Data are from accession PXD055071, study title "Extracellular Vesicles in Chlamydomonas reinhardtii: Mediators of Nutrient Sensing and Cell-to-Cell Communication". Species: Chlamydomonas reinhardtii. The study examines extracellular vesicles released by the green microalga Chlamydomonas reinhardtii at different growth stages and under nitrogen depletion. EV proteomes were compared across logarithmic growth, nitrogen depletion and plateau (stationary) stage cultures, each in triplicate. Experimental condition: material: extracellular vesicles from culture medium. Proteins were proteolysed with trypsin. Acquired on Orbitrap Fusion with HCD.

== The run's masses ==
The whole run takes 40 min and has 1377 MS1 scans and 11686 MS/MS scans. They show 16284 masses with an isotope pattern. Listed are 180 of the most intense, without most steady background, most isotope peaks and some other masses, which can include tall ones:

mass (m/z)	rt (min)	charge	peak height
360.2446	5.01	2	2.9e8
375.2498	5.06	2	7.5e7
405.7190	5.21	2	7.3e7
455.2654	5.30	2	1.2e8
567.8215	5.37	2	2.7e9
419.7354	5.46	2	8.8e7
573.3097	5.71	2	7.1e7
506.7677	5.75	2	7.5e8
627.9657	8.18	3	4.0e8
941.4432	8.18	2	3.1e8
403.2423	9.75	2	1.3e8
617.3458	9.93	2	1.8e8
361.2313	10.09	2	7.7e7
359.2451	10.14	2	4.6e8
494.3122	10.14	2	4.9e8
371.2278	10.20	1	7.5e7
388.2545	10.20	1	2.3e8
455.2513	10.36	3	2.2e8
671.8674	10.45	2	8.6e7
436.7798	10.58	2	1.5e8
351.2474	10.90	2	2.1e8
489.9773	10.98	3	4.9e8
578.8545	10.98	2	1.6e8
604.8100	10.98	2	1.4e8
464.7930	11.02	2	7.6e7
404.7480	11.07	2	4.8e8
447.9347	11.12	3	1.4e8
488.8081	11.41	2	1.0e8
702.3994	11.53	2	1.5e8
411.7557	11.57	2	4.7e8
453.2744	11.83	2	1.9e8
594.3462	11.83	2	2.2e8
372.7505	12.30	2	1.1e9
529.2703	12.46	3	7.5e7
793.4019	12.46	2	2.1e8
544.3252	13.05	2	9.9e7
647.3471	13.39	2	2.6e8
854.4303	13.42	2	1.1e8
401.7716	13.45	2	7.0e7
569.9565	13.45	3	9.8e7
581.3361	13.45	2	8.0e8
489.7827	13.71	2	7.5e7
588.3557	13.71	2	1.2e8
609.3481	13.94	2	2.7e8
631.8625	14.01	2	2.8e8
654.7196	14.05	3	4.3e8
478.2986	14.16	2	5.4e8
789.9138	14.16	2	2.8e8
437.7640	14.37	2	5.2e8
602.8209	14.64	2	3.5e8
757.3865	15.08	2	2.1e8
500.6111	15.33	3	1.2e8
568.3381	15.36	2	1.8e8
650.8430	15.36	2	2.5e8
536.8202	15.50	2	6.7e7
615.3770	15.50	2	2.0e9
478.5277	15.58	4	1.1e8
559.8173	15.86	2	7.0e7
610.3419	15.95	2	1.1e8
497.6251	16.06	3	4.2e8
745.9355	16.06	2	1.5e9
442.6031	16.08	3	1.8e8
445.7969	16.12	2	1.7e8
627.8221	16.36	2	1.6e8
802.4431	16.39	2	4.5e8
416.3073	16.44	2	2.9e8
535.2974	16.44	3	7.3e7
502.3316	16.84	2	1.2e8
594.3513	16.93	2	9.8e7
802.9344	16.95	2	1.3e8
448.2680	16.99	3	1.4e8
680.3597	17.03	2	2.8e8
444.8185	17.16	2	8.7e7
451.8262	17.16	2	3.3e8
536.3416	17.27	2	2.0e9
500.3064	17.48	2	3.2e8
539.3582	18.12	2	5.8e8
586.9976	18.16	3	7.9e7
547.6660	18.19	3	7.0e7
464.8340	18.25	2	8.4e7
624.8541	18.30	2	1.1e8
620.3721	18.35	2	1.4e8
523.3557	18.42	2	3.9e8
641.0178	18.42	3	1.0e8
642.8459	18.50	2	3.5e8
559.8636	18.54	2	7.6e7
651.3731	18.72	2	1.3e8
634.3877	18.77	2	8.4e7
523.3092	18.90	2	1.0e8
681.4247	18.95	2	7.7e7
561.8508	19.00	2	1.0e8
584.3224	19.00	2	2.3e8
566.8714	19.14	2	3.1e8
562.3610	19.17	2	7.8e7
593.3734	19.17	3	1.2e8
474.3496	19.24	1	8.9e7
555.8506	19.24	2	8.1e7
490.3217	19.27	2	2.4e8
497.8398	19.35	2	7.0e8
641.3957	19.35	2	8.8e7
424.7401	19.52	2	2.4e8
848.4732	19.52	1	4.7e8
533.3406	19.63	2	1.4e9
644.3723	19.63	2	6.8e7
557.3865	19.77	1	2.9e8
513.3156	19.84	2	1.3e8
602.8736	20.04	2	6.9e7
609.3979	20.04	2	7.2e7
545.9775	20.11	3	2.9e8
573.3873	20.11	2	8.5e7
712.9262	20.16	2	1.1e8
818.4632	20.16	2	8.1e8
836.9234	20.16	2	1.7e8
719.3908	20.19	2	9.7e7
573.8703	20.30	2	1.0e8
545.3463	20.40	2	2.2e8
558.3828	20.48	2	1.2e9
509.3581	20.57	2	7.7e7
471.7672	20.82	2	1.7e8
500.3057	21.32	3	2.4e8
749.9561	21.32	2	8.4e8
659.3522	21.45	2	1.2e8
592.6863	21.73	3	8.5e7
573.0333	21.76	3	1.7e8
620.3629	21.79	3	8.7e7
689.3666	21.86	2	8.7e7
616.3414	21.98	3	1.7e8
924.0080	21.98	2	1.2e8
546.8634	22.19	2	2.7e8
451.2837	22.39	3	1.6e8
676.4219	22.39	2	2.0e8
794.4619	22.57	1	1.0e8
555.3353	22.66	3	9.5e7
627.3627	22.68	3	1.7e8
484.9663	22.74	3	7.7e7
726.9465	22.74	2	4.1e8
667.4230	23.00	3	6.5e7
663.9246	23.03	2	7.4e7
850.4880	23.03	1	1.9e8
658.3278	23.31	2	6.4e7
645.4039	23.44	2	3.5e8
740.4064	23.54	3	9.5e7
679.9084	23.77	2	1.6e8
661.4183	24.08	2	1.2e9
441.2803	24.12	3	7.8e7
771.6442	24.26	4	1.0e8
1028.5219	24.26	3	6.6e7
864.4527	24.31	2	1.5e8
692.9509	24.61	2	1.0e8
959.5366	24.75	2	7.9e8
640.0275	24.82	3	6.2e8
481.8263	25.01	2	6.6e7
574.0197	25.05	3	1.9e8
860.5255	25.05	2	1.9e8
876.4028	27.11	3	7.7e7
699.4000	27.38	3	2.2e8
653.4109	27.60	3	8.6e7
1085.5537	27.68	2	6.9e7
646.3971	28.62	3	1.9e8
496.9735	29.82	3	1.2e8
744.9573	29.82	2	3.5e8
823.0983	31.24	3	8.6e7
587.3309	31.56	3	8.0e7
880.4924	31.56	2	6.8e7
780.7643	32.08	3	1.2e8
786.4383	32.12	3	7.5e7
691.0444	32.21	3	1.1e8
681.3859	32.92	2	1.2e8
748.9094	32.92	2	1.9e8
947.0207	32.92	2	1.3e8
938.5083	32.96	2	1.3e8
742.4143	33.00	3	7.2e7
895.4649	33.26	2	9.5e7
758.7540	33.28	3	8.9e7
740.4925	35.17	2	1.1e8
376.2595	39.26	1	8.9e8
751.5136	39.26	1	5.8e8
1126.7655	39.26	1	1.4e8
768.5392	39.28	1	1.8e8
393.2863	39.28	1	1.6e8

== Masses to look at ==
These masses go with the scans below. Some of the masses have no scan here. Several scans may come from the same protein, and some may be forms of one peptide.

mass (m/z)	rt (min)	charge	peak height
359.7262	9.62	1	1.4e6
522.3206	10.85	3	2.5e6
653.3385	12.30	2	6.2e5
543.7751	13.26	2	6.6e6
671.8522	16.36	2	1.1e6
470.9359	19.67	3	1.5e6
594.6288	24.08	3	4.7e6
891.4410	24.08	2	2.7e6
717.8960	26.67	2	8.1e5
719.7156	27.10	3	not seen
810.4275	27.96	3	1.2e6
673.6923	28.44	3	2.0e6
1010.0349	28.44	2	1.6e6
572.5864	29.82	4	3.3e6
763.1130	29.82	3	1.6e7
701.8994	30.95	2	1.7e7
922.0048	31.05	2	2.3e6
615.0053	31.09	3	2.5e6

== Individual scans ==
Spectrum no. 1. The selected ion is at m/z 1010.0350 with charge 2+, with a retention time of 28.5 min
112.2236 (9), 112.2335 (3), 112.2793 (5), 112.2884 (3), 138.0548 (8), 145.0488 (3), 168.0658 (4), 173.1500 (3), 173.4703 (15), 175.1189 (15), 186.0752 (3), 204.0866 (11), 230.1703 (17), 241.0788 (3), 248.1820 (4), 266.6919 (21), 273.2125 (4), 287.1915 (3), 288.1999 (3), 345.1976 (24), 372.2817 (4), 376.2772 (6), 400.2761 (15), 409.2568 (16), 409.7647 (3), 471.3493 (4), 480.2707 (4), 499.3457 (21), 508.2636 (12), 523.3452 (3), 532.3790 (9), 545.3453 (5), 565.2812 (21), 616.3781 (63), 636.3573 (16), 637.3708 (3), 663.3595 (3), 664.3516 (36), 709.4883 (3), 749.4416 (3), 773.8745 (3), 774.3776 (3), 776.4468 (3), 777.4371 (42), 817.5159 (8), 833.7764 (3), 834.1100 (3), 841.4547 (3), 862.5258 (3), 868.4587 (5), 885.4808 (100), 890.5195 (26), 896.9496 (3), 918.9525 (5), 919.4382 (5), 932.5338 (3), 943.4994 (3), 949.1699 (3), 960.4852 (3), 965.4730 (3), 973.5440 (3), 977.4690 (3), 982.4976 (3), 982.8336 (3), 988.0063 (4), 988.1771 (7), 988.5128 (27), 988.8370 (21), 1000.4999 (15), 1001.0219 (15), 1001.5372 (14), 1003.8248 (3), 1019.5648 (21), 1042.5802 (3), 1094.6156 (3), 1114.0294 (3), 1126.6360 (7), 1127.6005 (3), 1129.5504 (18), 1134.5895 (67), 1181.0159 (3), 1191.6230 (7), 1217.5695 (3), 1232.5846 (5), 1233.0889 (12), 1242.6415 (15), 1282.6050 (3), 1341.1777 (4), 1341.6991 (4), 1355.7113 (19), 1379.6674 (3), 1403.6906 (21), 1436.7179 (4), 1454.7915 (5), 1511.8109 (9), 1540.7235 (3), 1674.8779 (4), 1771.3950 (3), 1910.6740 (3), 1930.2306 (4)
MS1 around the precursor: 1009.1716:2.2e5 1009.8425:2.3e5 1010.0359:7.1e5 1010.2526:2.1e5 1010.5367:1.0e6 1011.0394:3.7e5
Fragment ions: y1 175.1189 | y2 288.1999 | y5 545.3453 | y6 616.3781 | y9 885.4808 | y10 1000.4999 | y11 1129.5504 | y12 1242.6415 | y13 1355.7113 | y14 1454.7915 | y15 1511.8109 | y16 1674.8779 | b1 345.1976 | b2 508.2636 | b3 565.2812 | b4 664.3516 | b5 777.4371 | b6 890.5195 | b7 1019.5648 | b8 1134.5895 | b9 1191.6230 | b11 1403.6906 | y9-17 868.4587 | y10-18 982.4976 | a2 480.2707 | a4 636.3573 | a5 749.4416 | a6 862.5258 | parent-18^2 1001.0219 | whole tag 230.1703
Suggested sequence: (+229.16)-DYGVLIEDGPDAGVTLR - high
From: Peroxiredoxin (CHLRE_02g114600v5, A8I2V3)

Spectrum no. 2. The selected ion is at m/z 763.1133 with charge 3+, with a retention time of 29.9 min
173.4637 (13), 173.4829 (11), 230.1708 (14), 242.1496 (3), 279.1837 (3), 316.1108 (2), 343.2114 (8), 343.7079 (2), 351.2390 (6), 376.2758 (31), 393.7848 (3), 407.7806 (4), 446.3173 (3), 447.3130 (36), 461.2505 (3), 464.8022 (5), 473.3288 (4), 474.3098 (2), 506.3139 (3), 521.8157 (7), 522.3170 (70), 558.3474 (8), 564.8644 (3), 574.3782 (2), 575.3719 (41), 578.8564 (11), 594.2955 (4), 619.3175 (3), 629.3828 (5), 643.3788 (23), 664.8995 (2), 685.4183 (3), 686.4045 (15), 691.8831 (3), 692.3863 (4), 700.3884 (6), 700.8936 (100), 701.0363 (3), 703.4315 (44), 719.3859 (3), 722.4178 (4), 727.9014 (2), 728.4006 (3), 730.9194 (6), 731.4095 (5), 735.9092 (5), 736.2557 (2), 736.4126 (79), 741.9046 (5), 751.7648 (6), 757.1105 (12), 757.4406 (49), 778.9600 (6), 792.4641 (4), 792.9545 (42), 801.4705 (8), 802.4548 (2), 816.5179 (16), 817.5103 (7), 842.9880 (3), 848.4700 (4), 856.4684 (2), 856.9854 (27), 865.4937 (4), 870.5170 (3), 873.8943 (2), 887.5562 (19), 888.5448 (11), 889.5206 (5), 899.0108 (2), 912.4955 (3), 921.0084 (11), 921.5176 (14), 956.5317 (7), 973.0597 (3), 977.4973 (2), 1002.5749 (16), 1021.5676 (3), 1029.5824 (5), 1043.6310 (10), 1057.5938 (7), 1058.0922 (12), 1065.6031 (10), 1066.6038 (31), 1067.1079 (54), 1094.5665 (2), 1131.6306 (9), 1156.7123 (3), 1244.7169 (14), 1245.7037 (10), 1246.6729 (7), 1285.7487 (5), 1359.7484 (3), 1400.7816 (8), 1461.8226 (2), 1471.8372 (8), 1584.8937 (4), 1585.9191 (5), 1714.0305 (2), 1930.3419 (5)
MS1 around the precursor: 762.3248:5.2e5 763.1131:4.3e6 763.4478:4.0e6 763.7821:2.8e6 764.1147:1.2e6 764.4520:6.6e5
Fragment ions: y1 376.2758 | y2 447.3130 | y3 575.3719 | y4 703.4315 | y5 816.5179 | y6 887.5562 | y7 1002.5749 | y8 1131.6306 | y9 1244.7169 | y10 1359.7484 | b2^2 351.2390 | b3^2 407.7806 | b4^2 464.8022 | b5 1043.6310 | b5^2 522.3170 | b6 1156.7123 | b6^2 578.8564 | b7 1285.7487 | b7^2 643.3788 | b8 1400.7816 | b8^2 700.8936 | b9 1471.8372 | b9^2 736.4126 | b10 1584.8937 | b10^2 792.9545 | b11^2 856.9854 | b12^2 921.0084 | b13^2 956.5317 | y3-17 558.3474 | y4-18 685.4183 | y4-17 686.4045 | y4-17^2 343.7079 | y6-17 870.5170 | b8-18^2 691.8831 | b8-17^2 692.3863 | b9-17^2 727.9014 | b11-17^2 848.4700 | b12-17^2 912.4955 | parent-18^3 757.1105 | parent-17^3 757.4406 | int(LQ) 242.1496 | whole tag 230.1708 | b9-17^2+i 728.4006 | b12^2+i 921.5176
Suggested sequence: (+229.16)-NK(+229.16)LNDLEDALQQAK(+229.16) - high
From: Keratin, type II cytoskeletal 1 (KRT1, P04264, Homo sapiens) (or a close relative), a common contaminant

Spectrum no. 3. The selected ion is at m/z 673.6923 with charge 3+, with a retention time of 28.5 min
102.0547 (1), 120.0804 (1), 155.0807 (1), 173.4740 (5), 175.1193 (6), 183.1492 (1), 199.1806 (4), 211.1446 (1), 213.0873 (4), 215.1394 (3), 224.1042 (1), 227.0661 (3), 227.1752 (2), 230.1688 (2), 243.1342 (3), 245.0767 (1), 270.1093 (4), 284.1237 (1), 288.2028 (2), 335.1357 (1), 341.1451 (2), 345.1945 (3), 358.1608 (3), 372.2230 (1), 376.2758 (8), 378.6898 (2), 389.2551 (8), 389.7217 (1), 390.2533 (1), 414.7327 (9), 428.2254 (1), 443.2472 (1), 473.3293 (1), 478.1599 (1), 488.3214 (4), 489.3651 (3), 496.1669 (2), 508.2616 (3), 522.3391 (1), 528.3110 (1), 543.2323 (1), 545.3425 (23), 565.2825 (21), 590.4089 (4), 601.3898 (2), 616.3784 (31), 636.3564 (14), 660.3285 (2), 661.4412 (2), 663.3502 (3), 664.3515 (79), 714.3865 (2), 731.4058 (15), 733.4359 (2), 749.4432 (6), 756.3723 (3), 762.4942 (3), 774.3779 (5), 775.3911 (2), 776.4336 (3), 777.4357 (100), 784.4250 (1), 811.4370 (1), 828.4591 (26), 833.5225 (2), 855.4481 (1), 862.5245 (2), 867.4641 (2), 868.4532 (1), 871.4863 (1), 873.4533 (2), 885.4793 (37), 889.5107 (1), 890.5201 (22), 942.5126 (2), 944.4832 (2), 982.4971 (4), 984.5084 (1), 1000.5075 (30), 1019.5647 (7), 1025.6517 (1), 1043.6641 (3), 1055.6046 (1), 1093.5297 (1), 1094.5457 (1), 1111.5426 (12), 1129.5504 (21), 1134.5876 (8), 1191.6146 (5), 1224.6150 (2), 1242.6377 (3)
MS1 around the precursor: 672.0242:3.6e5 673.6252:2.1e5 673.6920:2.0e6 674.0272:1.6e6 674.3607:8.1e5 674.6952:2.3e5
Same neutral mass as scan 1, at another charge and at about the same time. Shared peaks include that scan's y1, y2, y5, y6, y9, y10, y11 and y12.
Fragment ions: y1 175.1193 | y2 288.2028 | y3 389.2551 | y4 488.3214 | y5 545.3425 | y6 616.3784 | y7 731.4058 | y8 828.4591 | y8^2 414.7327 | y9 885.4793 | y9^2 443.2472 | y10 1000.5075 | y11 1129.5504 | y12 1242.6377 | b1 345.1945 | b2 508.2616 | b3 565.2825 | b4 664.3515 | b5 777.4357 | b6 890.5201 | b7 1019.5647 | b8 1134.5876 | b9 1191.6146 | y3-17 372.2230 | y5-17 528.3110 | y7-17 714.3865 | y8-17 811.4370 | y9-18 867.4641 | y9-17 868.4532 | y10-18 982.4971 | y11-18 1111.5426 | y12-18 1224.6150 | a4 636.3564 | a5 749.4432 | a6 862.5245 | int(GP) 155.0807 | int(LI-28) 199.1806 | int(PD) 213.0873 | int(TL) 215.1394 | int(ED-18) 227.0661 | int(LI) 227.1752 | int(IE) 243.1342 | int(ED) 245.0767 | int(DGP) 270.1093 | int(PDA) 284.1237 | int(GPDA) 341.1451 | int(IED) 358.1608 | immonium E 102.0547 | whole tag 230.1688
Suggested sequence: (+229.16)-DYGVLIEDGPDAGVTLR - high
From: Peroxiredoxin (CHLRE_02g114600v5, A8I2V3)

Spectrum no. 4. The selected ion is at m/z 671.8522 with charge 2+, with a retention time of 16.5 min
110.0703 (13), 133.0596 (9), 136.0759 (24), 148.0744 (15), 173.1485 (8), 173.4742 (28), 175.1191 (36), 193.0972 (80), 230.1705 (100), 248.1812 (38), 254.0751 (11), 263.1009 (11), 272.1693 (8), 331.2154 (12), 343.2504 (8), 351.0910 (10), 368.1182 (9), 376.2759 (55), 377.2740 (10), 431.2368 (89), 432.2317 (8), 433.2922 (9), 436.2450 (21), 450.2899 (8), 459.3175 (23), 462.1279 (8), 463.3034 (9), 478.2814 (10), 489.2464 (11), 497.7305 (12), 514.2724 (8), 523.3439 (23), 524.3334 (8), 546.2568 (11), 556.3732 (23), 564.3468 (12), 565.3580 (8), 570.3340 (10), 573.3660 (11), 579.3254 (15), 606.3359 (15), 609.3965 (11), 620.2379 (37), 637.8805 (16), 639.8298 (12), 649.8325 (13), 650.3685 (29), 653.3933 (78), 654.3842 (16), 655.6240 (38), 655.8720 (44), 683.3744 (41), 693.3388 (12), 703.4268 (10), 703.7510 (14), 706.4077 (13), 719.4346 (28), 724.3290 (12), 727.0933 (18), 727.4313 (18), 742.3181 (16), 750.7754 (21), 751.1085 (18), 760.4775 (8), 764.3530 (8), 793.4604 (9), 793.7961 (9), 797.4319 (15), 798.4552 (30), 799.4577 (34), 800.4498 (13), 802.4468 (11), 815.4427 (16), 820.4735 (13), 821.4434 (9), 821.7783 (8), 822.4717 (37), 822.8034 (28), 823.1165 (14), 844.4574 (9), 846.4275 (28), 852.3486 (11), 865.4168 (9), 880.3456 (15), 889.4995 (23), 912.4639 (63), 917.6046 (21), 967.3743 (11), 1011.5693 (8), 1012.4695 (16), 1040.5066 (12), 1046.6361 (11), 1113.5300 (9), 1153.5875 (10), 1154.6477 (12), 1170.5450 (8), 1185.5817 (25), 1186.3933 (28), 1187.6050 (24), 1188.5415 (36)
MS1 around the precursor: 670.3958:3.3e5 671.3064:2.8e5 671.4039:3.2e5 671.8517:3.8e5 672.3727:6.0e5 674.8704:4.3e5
Fragment ions: y1 175.1191 | y3 431.2368 | y4 546.2568 | y5 693.3388 | y6 764.3530 | y7 865.4168 | y8 1012.4695 | b1 331.2154 | b2 478.2814 | b3 579.3254 | b4 650.3685 | b5 797.4319 | b6 912.4639 | b7 1040.5066 | y8-18^2 497.7305 | a2 450.2899 | whole tag 230.1705
Suggested sequence: (+229.16)-TFTAFDQQR - high
From: EF-hand domain-containing protein (CHLRE_03g200050v5, A8IXR0)

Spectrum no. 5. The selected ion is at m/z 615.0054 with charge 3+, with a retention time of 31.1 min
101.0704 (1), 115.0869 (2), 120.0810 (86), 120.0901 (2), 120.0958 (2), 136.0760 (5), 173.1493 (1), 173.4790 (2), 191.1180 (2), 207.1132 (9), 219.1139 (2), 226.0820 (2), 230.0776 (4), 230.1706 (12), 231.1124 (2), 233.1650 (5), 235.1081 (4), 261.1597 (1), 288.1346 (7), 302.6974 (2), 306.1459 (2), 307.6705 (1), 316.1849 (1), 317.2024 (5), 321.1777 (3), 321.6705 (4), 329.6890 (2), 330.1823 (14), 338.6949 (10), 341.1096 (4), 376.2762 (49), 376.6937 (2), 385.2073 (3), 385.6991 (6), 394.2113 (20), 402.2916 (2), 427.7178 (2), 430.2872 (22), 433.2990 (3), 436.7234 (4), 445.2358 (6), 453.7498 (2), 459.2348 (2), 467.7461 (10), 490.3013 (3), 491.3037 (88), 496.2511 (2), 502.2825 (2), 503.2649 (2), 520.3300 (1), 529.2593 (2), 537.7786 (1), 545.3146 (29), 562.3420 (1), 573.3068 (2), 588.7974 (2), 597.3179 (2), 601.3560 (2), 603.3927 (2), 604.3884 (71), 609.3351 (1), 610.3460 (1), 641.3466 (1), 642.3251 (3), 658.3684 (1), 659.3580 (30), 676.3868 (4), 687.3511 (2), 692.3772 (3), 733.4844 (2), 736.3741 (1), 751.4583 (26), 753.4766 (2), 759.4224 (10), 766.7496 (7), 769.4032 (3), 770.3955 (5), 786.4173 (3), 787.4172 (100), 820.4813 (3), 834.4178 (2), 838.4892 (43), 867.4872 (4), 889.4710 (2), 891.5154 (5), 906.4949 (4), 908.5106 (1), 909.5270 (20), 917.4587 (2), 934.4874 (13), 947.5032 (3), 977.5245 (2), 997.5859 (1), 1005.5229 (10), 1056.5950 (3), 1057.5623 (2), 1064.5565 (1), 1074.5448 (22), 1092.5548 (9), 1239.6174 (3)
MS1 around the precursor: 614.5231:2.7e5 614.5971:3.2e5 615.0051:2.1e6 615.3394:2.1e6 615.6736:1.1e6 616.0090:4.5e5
Fragment ions: y1 376.2762 | y2 491.3037 | y3 604.3884 | y3^2 302.6974 | y4 751.4583 | y5 838.4892 | y6 909.5270 | y7 1056.5950 | b1 317.2024 | b2 430.2872 | b3 545.3146 | b4 659.3580 | b5 787.4172 | b6 934.4874 | b7 1005.5229 | b8 1092.5548 | b9 1239.6174 | y5-18 820.4813 | y6-18 891.5154 | b4-18 641.3466 | b4-17 642.3251 | b5-18 769.4032 | b5-17 770.3955 | b6-17 917.4587 | b8-18 1074.5448 | a2 402.2916 | a5 759.4224 | a6 906.4949 | a7 977.5245 | a8 1064.5565 | parent-17^3 609.3351 | int(FA-28) 191.1180 | int(SF-28) 207.1132 | int(FA) 219.1139 | int(N(+0.98)N) 230.0776 | int(FI-28) 233.1650 | int(SF) 235.1081 | int(FI) 261.1597 | int(FAS-18) 288.1346 | int(FAS) 306.1459 | immonium Q 101.0704 | immonium F 120.0810 | whole tag 230.1706
Suggested sequence: (+229.16)-SLN(+0.98)NQFASFIDK(+229.16) - high
From: Keratin, type II cytoskeletal 1 (KRT1, P04264, Homo sapiens) (or a close relative), a common contaminant

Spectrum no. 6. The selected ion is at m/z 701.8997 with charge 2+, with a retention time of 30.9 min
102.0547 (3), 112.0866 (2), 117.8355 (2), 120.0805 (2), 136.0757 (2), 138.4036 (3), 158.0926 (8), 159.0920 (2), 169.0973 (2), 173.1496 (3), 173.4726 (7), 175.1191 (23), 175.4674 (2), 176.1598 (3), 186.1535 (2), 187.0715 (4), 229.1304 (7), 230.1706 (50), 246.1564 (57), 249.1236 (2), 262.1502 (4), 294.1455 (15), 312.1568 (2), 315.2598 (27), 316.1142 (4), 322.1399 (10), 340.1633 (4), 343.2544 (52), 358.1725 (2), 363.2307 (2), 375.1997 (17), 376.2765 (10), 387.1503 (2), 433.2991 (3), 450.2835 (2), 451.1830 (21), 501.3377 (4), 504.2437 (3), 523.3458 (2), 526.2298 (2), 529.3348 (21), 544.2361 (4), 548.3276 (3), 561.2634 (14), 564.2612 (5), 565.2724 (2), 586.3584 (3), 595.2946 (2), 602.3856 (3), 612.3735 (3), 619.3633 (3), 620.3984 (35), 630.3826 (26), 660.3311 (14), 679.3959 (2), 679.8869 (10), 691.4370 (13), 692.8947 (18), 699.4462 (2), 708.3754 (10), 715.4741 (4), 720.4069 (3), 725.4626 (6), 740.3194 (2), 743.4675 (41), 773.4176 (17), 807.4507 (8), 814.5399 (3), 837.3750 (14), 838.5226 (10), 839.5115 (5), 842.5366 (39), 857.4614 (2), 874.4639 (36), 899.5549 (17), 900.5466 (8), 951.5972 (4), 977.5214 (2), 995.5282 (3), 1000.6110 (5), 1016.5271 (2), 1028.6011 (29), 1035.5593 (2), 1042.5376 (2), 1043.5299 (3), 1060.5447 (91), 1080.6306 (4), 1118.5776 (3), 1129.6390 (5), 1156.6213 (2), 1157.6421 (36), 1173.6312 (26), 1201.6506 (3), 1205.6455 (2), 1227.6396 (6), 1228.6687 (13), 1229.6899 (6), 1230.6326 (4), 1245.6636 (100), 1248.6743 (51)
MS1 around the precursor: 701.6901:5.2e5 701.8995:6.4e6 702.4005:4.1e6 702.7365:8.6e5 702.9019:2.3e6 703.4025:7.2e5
Fragment ions: y1 175.1191 | y2 246.1564 | y3 375.1997 | y4 504.2437 | y5 561.2634 | y6 660.3311 | y7 773.4176 | y8 874.4639 | y9 1060.5447 | b1 343.2544 | b2 529.3348 | b3 630.3826 | b4 743.4675 | b5 842.5366 | b6 899.5549 | b7 1028.6011 | b8 1157.6421 | b9 1228.6687 | y1-17 158.0926 | y2-17 229.1304 | y3-17 358.1725 | y5-17 544.2361 | y9-18 1042.5376 | b3-18 612.3735 | b4-18 725.4626 | a1 315.2598 | a2 501.3377 | a3 602.3856 | a4 715.4741 | a5 814.5399 | a7 1000.6110 | parent-18^2 692.8947 | int(GE) 187.0715 | int(GEE) 316.1142 | int(GEEA) 387.1503 | immonium E 102.0547 | immonium R-17 112.0866 | immonium W 159.0920 | whole tag 230.1706
Suggested sequence: (+229.16)-LWTLVGEEAR - high
From: Large ribosomal subunit protein uL15/eL18 domain-containing protein (CHLRE_02g115200v5, A8I2T0)

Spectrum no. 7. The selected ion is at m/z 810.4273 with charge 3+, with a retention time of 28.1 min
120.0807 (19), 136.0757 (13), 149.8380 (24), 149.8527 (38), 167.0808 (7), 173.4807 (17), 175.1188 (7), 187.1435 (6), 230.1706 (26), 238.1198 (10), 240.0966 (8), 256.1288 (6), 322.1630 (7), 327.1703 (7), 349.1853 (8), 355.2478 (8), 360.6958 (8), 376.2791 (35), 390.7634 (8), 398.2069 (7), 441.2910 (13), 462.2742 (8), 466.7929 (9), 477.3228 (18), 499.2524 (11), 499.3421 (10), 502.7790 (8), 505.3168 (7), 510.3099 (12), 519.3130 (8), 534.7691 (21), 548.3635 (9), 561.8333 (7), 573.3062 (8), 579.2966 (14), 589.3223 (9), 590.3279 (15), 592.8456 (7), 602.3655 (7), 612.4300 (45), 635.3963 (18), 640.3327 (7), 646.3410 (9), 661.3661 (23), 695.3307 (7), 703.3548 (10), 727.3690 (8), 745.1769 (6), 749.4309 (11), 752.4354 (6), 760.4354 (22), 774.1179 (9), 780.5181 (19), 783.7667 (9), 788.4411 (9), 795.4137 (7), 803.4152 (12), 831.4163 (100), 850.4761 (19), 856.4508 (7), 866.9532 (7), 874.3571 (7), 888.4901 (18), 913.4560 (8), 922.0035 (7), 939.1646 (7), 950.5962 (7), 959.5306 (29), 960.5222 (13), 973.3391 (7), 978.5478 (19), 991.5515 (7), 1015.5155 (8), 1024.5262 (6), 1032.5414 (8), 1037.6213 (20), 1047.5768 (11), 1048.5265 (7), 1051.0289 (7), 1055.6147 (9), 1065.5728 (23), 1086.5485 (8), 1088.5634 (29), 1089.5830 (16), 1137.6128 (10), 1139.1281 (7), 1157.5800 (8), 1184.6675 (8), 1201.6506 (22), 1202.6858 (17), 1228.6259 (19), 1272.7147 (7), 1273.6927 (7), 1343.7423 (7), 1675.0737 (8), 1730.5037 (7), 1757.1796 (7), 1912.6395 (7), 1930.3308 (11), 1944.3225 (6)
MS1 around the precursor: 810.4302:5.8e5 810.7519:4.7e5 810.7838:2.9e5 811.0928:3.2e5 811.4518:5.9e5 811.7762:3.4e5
Fragment ions: y1 175.1188 | y3 349.1853 | y4 462.2742 | y5 590.3279 | y6 661.3661 | y7 760.4354 | y8 888.4901 | y9 959.5306 | y10 1088.5634 | y11 1201.6506 | y12 1272.7147 | y13 1343.7423 | b4 589.3223 | b5 646.3410 | b6 703.3548 | b7 831.4163 | b9 1015.5155 | b10 1086.5485 | b11 1157.5800 | b12 1228.6259 | y5-17 573.3062 | y22-17^2 1048.5265 | int(PSA-18) 238.1198 | int(PSA) 256.1288 | int(PSAA) 327.1703 | int(PSAAA) 398.2069 | whole tag 230.1706
Suggested sequence: (+229.16)-SQSGGGQPSAAALEAQVAQLSSR - high
From: Importin subunit alpha (CHLRE_02g094350v5, A0A2K3E1G3)

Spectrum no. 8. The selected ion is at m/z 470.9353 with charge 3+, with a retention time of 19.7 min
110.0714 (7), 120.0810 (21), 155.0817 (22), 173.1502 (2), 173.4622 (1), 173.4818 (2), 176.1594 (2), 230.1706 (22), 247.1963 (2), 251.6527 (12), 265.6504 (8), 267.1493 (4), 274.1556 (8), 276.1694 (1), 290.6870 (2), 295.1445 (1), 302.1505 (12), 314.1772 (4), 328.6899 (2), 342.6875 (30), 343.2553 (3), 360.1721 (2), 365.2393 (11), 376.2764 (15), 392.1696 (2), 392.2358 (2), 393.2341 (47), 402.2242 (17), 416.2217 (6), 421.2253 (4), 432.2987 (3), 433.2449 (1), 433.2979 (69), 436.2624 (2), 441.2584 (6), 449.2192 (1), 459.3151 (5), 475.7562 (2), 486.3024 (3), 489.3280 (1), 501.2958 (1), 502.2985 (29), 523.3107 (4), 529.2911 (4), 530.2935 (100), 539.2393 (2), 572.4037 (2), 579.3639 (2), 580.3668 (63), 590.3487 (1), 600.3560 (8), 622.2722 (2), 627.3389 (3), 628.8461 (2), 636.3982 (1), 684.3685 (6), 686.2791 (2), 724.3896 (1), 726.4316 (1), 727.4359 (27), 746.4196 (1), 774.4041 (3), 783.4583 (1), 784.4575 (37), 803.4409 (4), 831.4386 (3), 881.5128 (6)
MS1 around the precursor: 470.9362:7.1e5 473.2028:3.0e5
Fragment ions: y1 376.2764 | y2 433.2979 | y3 580.3668 | y3^2 290.6870 | y4 727.4359 | y5 784.4575 | y6 881.5128 | y6^2 441.2584 | b1 393.2341 | b2 530.2935 | b2^2 265.6504 | b3^2 314.1772 | b4 684.3685 | b4^2 342.6875 | b5 831.4386 | b5^2 416.2217 | a1 365.2393 | a2 502.2985 | a5 803.4409 | int(PG) 155.0817 | int(FF-28) 267.1493 | int(FF) 295.1445 | int(PGF) 302.1505 | int(PGFF) 449.2192 | immonium H 110.0714 | immonium F 120.0810 | whole tag 230.1706
Suggested sequence: (+229.16)-YHPGFFGK(+229.16) - high
From: Large ribosomal subunit protein uL15/eL18 domain-containing protein (CHLRE_02g115200v5, A8I2T0)

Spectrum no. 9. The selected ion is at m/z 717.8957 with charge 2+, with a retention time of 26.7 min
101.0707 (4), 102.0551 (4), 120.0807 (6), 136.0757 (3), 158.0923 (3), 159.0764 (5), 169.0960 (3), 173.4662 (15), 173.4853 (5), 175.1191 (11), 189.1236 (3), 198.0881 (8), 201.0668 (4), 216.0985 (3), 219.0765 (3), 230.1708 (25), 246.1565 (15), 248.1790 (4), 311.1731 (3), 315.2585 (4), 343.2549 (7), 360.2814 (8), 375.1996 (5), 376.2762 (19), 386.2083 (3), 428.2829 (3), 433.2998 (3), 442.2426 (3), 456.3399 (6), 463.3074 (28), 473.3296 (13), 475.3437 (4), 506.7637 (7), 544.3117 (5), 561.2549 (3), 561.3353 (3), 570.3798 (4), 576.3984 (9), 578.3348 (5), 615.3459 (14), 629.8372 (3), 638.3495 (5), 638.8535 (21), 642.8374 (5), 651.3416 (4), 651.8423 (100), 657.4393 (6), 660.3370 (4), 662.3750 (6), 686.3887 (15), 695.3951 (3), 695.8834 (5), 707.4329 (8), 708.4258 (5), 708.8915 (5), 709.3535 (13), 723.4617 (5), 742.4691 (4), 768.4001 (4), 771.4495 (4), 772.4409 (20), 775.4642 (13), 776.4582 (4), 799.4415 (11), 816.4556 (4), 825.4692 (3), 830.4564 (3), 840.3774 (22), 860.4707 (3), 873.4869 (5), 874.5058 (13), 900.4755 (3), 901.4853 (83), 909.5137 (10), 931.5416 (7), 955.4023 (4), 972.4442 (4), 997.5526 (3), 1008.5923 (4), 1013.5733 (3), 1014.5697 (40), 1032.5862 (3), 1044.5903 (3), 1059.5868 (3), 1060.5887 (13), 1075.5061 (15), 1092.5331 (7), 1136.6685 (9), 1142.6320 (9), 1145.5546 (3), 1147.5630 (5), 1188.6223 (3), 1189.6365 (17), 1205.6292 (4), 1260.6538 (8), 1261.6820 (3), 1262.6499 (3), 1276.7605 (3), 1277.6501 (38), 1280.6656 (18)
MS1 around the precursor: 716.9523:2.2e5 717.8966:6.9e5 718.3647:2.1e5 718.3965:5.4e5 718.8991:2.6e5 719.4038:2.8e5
Compared with scan 6, this peptide measures about 31.99 Da heavier. Recurring here: scan 6's b1, y1, y2, y3, y5 and y6. Moved by the same mass: that scan's b3 to 662.3750, b4 to 775.4642, b6 to 931.5416, b7 to 1060.5887, b8 to 1189.6365.
Fragment ions: y1 175.1191 | y2 246.1565 | y3 375.1996 | y5 561.2549 | y6 660.3370 | y9 1092.5331 | b1 343.2549 | b3 662.3750 | b4 775.4642 | b6 931.5416 | b7 1060.5887 | b8 1189.6365 | b9 1260.6538 | y1-17 158.0923 | y9-17 1075.5061 | a1 315.2585 | parent-18^2 708.8915 | immonium E 102.0551 | whole tag 230.1708
Suggested sequence: (+229.16)-LW(+31.99)TLVGEEAR - fairly high
From: Large ribosomal subunit protein uL15/eL18 domain-containing protein (CHLRE_02g115200v5, A8I2T0)

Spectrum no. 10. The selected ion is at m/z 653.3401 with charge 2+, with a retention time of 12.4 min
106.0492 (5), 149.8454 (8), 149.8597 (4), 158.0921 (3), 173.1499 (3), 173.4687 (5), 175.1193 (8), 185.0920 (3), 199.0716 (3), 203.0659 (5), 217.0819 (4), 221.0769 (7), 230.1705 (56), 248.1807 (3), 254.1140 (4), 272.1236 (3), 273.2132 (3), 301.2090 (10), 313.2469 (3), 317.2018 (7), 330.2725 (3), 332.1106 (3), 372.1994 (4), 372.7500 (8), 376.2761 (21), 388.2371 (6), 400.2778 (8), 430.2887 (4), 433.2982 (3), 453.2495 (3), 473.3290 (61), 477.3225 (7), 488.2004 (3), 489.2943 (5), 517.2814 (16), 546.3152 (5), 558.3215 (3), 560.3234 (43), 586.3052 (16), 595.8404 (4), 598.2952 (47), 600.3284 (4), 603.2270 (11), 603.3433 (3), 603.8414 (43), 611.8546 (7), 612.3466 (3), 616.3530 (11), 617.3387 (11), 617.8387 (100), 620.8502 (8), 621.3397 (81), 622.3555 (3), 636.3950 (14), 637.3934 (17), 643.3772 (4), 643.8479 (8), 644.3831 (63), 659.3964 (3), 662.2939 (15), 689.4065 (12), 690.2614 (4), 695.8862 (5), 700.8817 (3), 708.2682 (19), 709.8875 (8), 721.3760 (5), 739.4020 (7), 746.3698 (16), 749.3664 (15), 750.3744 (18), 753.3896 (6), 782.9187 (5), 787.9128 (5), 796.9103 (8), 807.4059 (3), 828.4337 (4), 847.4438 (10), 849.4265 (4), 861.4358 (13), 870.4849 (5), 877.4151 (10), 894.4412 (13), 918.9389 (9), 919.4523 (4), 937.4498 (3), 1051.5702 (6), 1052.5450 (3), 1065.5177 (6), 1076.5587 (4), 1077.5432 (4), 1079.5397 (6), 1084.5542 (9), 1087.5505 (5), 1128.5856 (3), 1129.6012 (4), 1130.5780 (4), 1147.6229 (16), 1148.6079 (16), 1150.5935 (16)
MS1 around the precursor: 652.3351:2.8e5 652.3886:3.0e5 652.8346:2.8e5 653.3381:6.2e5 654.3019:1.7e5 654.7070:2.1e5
Fragment ions: y1 175.1193 | y6 662.2939 | b1 317.2018 | b2 430.2887 | b4 644.3831 | b6 870.4849 | y1-17 158.0921 | y4-64 372.1994 | y6-64 598.2952 | parent-64^2 621.3397 | whole tag 230.1705
Suggested sequence: (+229.16)-SLVDPEGGM(+15.99)R - fairly high
From: Zeta-carotene desaturase (CHLRE_07g314150v5, A8I647)

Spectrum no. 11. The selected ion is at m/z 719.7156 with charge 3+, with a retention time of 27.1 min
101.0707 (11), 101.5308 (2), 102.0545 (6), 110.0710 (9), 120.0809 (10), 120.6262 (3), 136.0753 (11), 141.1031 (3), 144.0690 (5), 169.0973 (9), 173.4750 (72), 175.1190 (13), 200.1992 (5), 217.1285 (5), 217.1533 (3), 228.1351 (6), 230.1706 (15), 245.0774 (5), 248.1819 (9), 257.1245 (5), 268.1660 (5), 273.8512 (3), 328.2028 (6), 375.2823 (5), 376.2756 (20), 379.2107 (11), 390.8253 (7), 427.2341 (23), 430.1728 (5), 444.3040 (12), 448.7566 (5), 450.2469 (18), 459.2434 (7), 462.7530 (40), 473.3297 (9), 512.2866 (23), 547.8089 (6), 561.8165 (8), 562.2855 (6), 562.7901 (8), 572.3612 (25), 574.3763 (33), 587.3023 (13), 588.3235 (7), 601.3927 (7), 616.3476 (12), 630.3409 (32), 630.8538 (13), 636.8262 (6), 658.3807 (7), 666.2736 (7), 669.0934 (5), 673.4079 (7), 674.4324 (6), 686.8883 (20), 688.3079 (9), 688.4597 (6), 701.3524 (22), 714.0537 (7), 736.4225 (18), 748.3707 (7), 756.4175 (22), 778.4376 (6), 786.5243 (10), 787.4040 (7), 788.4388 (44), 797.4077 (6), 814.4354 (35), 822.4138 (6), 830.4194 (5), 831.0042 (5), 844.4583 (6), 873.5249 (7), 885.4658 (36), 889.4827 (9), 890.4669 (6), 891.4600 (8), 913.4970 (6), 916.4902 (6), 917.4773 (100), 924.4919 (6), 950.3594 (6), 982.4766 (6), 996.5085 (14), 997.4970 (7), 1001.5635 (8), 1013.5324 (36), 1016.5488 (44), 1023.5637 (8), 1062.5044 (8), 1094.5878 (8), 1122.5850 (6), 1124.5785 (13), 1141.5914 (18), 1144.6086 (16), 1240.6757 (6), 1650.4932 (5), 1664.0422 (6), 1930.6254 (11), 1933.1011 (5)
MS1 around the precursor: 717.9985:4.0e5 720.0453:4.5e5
Fragment ions: y1 175.1190 | y3 379.2107 | y4 450.2469 | y5 587.3023 | y6 701.3524 | y7 814.4354 | y8 885.4658 | y9 1013.5324 | y10 1141.5914 | b2 444.3040 | b3 572.3612 | b4 673.4079 | b5 788.4388 | b6 917.4773 | b7 1016.5488 | b8 1144.6086 | y7-17 797.4077 | y9-17 996.5085 | y10-17^2 562.7901 | a6 889.4827 | int(VQ) 228.1351 | int(N(+0.98)E) 245.0774 | int(QQ) 257.1245 | int(VQQA) 427.2341 | immonium Q 101.0707 | immonium E 102.0545 | immonium H 110.0710 | immonium F 120.0809 | whole tag 230.1706
Suggested sequence: (+229.16)-TLQTN(+0.98)EVQQALNHAGFR - high
From: EF-hand domain-containing protein (CHLRE_03g200050v5, A8IXR0)

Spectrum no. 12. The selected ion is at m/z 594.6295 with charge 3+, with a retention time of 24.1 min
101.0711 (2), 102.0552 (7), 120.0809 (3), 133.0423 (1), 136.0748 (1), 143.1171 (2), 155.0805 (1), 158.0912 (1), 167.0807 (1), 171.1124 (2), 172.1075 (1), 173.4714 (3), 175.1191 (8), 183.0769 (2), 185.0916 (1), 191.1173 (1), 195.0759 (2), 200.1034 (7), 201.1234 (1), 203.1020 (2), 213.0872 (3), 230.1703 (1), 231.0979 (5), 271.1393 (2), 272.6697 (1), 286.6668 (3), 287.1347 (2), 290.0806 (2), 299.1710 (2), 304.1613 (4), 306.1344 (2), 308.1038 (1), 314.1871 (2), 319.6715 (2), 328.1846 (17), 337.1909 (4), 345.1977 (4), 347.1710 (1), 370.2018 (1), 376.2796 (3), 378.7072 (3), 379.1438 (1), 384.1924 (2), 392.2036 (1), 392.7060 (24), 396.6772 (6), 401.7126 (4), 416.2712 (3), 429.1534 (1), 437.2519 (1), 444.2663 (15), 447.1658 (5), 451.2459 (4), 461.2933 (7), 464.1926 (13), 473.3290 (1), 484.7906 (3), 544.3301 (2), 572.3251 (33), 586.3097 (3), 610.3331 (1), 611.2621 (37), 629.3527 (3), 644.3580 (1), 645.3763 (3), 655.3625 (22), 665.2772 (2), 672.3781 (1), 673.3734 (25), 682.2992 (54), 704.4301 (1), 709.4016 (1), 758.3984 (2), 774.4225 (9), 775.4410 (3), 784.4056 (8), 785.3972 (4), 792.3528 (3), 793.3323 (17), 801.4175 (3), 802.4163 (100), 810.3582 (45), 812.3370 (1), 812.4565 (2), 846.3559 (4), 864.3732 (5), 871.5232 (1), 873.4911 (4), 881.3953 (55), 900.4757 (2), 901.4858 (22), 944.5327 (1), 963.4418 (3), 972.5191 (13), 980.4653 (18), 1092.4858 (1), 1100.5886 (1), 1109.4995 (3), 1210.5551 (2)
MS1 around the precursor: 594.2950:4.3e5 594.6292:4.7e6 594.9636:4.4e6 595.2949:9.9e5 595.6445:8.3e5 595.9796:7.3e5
Fragment ions: y1 175.1191 | y2 304.1613 | y3 464.1926 | y4 611.2621 | y4^2 306.1344 | y5 682.2992 | y6 810.3582 | y7 881.3953 | y8 980.4653 | y9 1109.4995 | y10 1210.5551 | b1 345.1977 | b2 444.2663 | b3 572.3251 | b4 673.3734 | b5 802.4163 | b6 901.4858 | b7 972.5191 | b8 1100.5886 | y1-17 158.0912 | y2-17 287.1347 | y3-17 447.1658 | y5-17 665.2772 | y6-18 792.3528 | y6-17 793.3323 | y6-18^2 396.6772 | y7-17 864.3732 | y8-17 963.4418 | y9-17 1092.4858 | b4-18 655.3625 | b5-18 784.4056 | b5-17 785.3972 | a2 416.2712 | a3 544.3301 | a4 645.3763 | a5 774.4225 | a6 873.4911 | a7 944.5327 | int(VA-28) 143.1171 | int(VA) 171.1124 | int(AQ-28) 172.1075 | int(AQ) 200.1034 | int(TE-28) 203.1020 | int(TE-18) 213.0872 | int(TE) 231.0979 | int(AQA) 271.1393 | int(C(+57.02)E) 290.0806 | int(VAQ) 299.1710 | int(QAF) 347.1710 | int(AFC(+57.02)) 379.1438 | immonium Q 101.0711 | immonium E 102.0552 | immonium F 120.0809 | immonium C(cam) 133.0423 | whole tag 230.1703
Suggested sequence: (+229.16)-DVQTEVAQAFC(+57.02)ER - high
From: Ras-related protein YPTC6 (YPTC6, Q39572)

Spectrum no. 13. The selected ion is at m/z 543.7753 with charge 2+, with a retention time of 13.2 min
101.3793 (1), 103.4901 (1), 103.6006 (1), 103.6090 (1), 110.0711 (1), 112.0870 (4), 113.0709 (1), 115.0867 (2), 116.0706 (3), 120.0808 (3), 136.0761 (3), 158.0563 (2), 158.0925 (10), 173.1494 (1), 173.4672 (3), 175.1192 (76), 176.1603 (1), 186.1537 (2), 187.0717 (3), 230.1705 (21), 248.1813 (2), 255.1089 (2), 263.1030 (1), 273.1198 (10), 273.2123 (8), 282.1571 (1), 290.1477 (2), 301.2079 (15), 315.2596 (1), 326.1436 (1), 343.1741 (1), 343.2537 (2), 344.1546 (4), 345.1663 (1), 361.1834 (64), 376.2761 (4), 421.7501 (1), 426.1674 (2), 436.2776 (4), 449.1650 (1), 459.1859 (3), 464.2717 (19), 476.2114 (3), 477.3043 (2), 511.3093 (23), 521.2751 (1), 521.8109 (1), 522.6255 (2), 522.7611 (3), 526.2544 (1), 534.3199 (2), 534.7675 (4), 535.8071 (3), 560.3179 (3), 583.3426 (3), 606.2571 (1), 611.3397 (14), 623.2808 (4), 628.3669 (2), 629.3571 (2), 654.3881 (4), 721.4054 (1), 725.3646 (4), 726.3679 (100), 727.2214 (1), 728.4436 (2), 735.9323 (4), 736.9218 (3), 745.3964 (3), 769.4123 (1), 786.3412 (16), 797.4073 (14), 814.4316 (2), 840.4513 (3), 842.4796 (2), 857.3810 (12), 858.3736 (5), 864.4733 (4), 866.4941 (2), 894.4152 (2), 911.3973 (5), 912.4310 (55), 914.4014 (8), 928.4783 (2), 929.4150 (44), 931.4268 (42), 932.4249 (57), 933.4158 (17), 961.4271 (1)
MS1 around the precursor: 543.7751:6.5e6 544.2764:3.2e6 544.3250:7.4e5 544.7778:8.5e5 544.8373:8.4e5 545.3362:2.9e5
Fragment ions: y1 175.1192 | y2 290.1477 | y3 361.1834 | y4 476.2114 | y5 623.2808 | y6 786.3412 | b1 301.2079 | b2 464.2717 | b3 611.3397 | b4 726.3679 | b5 797.4073 | b6 912.4310 | y1-17 158.0925 | y2-17 273.1198 | y3-18 343.1741 | y3-17 344.1546 | y4-17 459.1859 | y5-17 606.2571 | b6-18 894.4152 | a1 273.2123 | a2 436.2776 | a3 583.3426 | a5 769.4123 | parent-18^2 534.7675 | int(DA) 187.0717 | int(FD) 263.1030 | int(YFD) 426.1674 | int(FDAD) 449.1650 | immonium R-17 112.0870 | immonium F 120.0808 | immonium Y 136.0761 | whole tag 230.1705
Suggested sequence: (+229.16)-AYFDADR - high
From: EF-hand domain-containing protein (CHLRE_03g200050v5, A8IXR0)

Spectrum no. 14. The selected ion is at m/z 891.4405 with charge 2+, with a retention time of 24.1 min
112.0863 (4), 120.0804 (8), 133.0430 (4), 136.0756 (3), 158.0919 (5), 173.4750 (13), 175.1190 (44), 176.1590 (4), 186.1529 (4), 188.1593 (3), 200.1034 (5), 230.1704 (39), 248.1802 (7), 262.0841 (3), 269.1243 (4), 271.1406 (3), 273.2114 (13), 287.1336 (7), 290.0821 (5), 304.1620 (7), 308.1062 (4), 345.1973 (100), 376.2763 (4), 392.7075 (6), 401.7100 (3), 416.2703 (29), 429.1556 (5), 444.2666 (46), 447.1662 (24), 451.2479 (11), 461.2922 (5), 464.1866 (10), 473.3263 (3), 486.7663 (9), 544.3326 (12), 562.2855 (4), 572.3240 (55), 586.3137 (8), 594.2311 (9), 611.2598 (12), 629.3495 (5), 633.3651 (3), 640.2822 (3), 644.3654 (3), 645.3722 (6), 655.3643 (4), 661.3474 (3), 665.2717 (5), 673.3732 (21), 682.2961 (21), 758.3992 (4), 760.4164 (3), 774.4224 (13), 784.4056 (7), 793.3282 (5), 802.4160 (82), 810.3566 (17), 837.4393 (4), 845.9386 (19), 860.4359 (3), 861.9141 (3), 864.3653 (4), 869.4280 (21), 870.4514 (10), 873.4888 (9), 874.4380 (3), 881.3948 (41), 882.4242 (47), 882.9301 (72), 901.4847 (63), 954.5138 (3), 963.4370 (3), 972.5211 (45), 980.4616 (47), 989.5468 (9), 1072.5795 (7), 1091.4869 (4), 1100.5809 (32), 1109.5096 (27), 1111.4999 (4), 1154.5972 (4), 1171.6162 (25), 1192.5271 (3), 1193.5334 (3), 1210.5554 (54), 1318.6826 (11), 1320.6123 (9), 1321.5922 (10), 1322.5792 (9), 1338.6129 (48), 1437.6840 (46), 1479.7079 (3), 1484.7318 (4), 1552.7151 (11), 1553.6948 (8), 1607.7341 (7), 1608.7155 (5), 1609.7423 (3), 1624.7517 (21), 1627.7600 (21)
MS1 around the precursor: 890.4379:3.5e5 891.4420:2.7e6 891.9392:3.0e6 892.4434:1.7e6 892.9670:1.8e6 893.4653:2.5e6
The same neutral mass as scan 12, in a different charge state and at about the same time. Recurring here: scan 12's y2, y4, y5, y6, y7, y8, y9 and y10.
Fragment ions: y1 175.1190 | y2 304.1620 | y4 611.2598 | y5 682.2961 | y6 810.3566 | y7 881.3948 | y8 980.4616 | y9 1109.5096 | y10 1210.5554 | y11 1338.6129 | y12 1437.6840 | b1 345.1973 | b2 444.2666 | b3 572.3240 | b4 673.3732 | b5 802.4160 | b6 901.4847 | b7 972.5211 | b8 1100.5809 | b9 1171.6162 | b10 1318.6826 | y1-17 158.0919 | y2-17 287.1336 | y3-17 447.1662 | y4-17 594.2311 | y5-17 665.2717 | y6-17 793.3282 | y7-17 864.3653 | y8-17 963.4370 | y9-18 1091.4869 | y10-17 1193.5334 | y11-18 1320.6123 | y11-17 1321.5922 | b4-18 655.3643 | b5-18 784.4056 | b7-18 954.5138 | b9-17 1154.5972 | a2 416.2703 | a3 544.3326 | a5 774.4224 | a6 873.4888 | a8 1072.5795 | parent-17^2 882.9301 | int(AQ) 200.1034 | int(C(+57.02)E-28) 262.0841 | int(AQA) 271.1406 | int(C(+57.02)E) 290.0821 | int(FC(+57.02)) 308.1062 | immonium R-17 112.0863 | immonium F 120.0804 | immonium C(cam) 133.0430 | whole tag 230.1704
Suggested sequence: (+229.16)-DVQTEVAQAFC(+57.02)ER - high
From: Ras-related protein YPTC6 (YPTC6, Q39572)

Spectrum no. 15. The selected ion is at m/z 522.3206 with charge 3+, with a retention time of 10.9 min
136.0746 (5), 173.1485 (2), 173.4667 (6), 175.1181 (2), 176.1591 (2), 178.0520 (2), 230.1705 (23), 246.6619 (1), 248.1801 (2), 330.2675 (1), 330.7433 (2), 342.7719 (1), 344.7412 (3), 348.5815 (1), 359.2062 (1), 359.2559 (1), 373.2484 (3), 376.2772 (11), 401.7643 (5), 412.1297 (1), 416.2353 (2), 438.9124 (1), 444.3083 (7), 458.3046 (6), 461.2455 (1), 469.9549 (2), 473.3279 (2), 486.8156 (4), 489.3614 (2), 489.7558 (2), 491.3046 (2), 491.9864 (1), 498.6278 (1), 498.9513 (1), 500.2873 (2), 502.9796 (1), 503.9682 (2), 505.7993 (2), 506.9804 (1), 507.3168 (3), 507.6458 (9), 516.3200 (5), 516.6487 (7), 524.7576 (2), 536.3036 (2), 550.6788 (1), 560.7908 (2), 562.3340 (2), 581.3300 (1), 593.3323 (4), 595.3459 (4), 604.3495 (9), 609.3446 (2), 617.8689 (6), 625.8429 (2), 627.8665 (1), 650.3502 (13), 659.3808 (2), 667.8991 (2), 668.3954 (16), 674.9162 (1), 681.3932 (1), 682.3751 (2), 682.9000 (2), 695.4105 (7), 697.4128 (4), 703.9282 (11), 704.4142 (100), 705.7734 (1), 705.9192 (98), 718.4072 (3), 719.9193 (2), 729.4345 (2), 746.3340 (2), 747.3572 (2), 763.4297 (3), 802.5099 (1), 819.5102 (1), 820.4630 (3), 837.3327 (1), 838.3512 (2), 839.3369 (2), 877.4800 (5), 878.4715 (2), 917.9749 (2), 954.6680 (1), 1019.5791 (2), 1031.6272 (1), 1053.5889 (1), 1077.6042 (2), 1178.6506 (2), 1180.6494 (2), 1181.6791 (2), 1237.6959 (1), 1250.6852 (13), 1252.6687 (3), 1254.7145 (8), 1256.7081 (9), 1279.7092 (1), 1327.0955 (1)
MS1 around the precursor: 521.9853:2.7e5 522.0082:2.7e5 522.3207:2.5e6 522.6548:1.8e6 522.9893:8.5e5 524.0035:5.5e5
Fragment ions: y1 376.2772 | y2 536.3036 | y3 593.3323 | y4 650.3502 | y5 763.4297 | y6 820.4630 | y7 877.4800 | y8^2 617.8689 | b2^2 344.7412 | b3^2 373.2484 | b4 802.5099 | b4^2 401.7643 | b5^2 458.3046 | b6^2 486.8156 | b8^2 595.3459 | y1-17 359.2559 | parent-18^3 516.3200 | parent-17^3 516.6487 | whole tag 230.1705
Suggested sequence: (+229.16)-TK(+229.16)GGLGGC(+57.02)K(+229.16) - high
From: Peroxiredoxin (CHLRE_02g114600v5, A8I2V3)

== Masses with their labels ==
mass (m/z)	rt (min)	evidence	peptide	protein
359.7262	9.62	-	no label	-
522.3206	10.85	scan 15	(+229.16)-TK(+229.16)GGLGGC(+57.02)K(+229.16)	Peroxiredoxin (A8I2V3)
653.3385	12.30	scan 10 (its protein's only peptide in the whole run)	(+229.16)-SLVDPEGGM(+15.99)R	Zeta-carotene desaturase (A8I647) (rests on one peptide)
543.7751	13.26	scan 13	(+229.16)-AYFDADR	EF-hand domain-containing protein (A8IXR0)
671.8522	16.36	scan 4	(+229.16)-TFTAFDQQR	EF-hand domain-containing protein (A8IXR0)
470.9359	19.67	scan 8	(+229.16)-YHPGFFGK(+229.16)	Large ribosomal subunit protein uL15/eL18 domain-containing protein (A8I2T0)
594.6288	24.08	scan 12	(+229.16)-DVQTEVAQAFC(+57.02)ER	YPTC6
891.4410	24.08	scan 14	(+229.16)-DVQTEVAQAFC(+57.02)ER	YPTC6
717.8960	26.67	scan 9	(+229.16)-LW(+31.99)TLVGEEAR	Large ribosomal subunit protein uL15/eL18 domain-containing protein (A8I2T0)
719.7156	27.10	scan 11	(+229.16)-TLQTN(+0.98)EVQQALNHAGFR	EF-hand domain-containing protein (A8IXR0)
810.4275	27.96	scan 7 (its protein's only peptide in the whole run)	(+229.16)-SQSGGGQPSAAALEAQVAQLSSR	Importin subunit alpha (A0A2K3E1G3) (rests on one peptide)
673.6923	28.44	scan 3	(+229.16)-DYGVLIEDGPDAGVTLR	Peroxiredoxin (A8I2V3)
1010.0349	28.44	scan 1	(+229.16)-DYGVLIEDGPDAGVTLR	Peroxiredoxin (A8I2V3)
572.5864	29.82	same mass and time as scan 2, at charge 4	(+229.16)-NK(+229.16)LNDLEDALQQAK(+229.16)	KRT1 of Homo sapiens (or a close relative), a contaminant
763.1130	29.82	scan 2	(+229.16)-NK(+229.16)LNDLEDALQQAK(+229.16)	KRT1 of Homo sapiens (or a close relative), a contaminant
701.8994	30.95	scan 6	(+229.16)-LWTLVGEEAR	Large ribosomal subunit protein uL15/eL18 domain-containing protein (A8I2T0)
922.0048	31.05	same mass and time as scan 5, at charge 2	(+229.16)-SLN(+0.98)NQFASFIDK(+229.16)	KRT1 of Homo sapiens (or a close relative), a contaminant
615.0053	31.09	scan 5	(+229.16)-SLN(+0.98)NQFASFIDK(+229.16)	KRT1 of Homo sapiens (or a close relative), a contaminant

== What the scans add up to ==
- Scans 1, 3 and 15: 2 peptides of Peroxiredoxin (CHLRE_02g114600v5, A8I2V3). These scans cover residues 89-97 and 111-127 of its 198 residues.
- Scans 2 and 5: 2 peptides of Keratin, type II cytoskeletal 1 (KRT1, P04264, Homo sapiens), a common contaminant. These scans cover residues 186-197 and 442-455 of its 644 residues.
- Scans 4, 11 and 13: 3 peptides of EF-hand domain-containing protein (CHLRE_03g200050v5, A8IXR0). These scans cover residues 75-81, 84-100 and 139-147 of its 166 residues.
- Scans 6, 8 and 9: 2 peptides of Large ribosomal subunit protein uL15/eL18 domain-containing protein (CHLRE_02g115200v5, A8I2T0). These scans cover residues 48-55 and 78-87 of its 147 residues.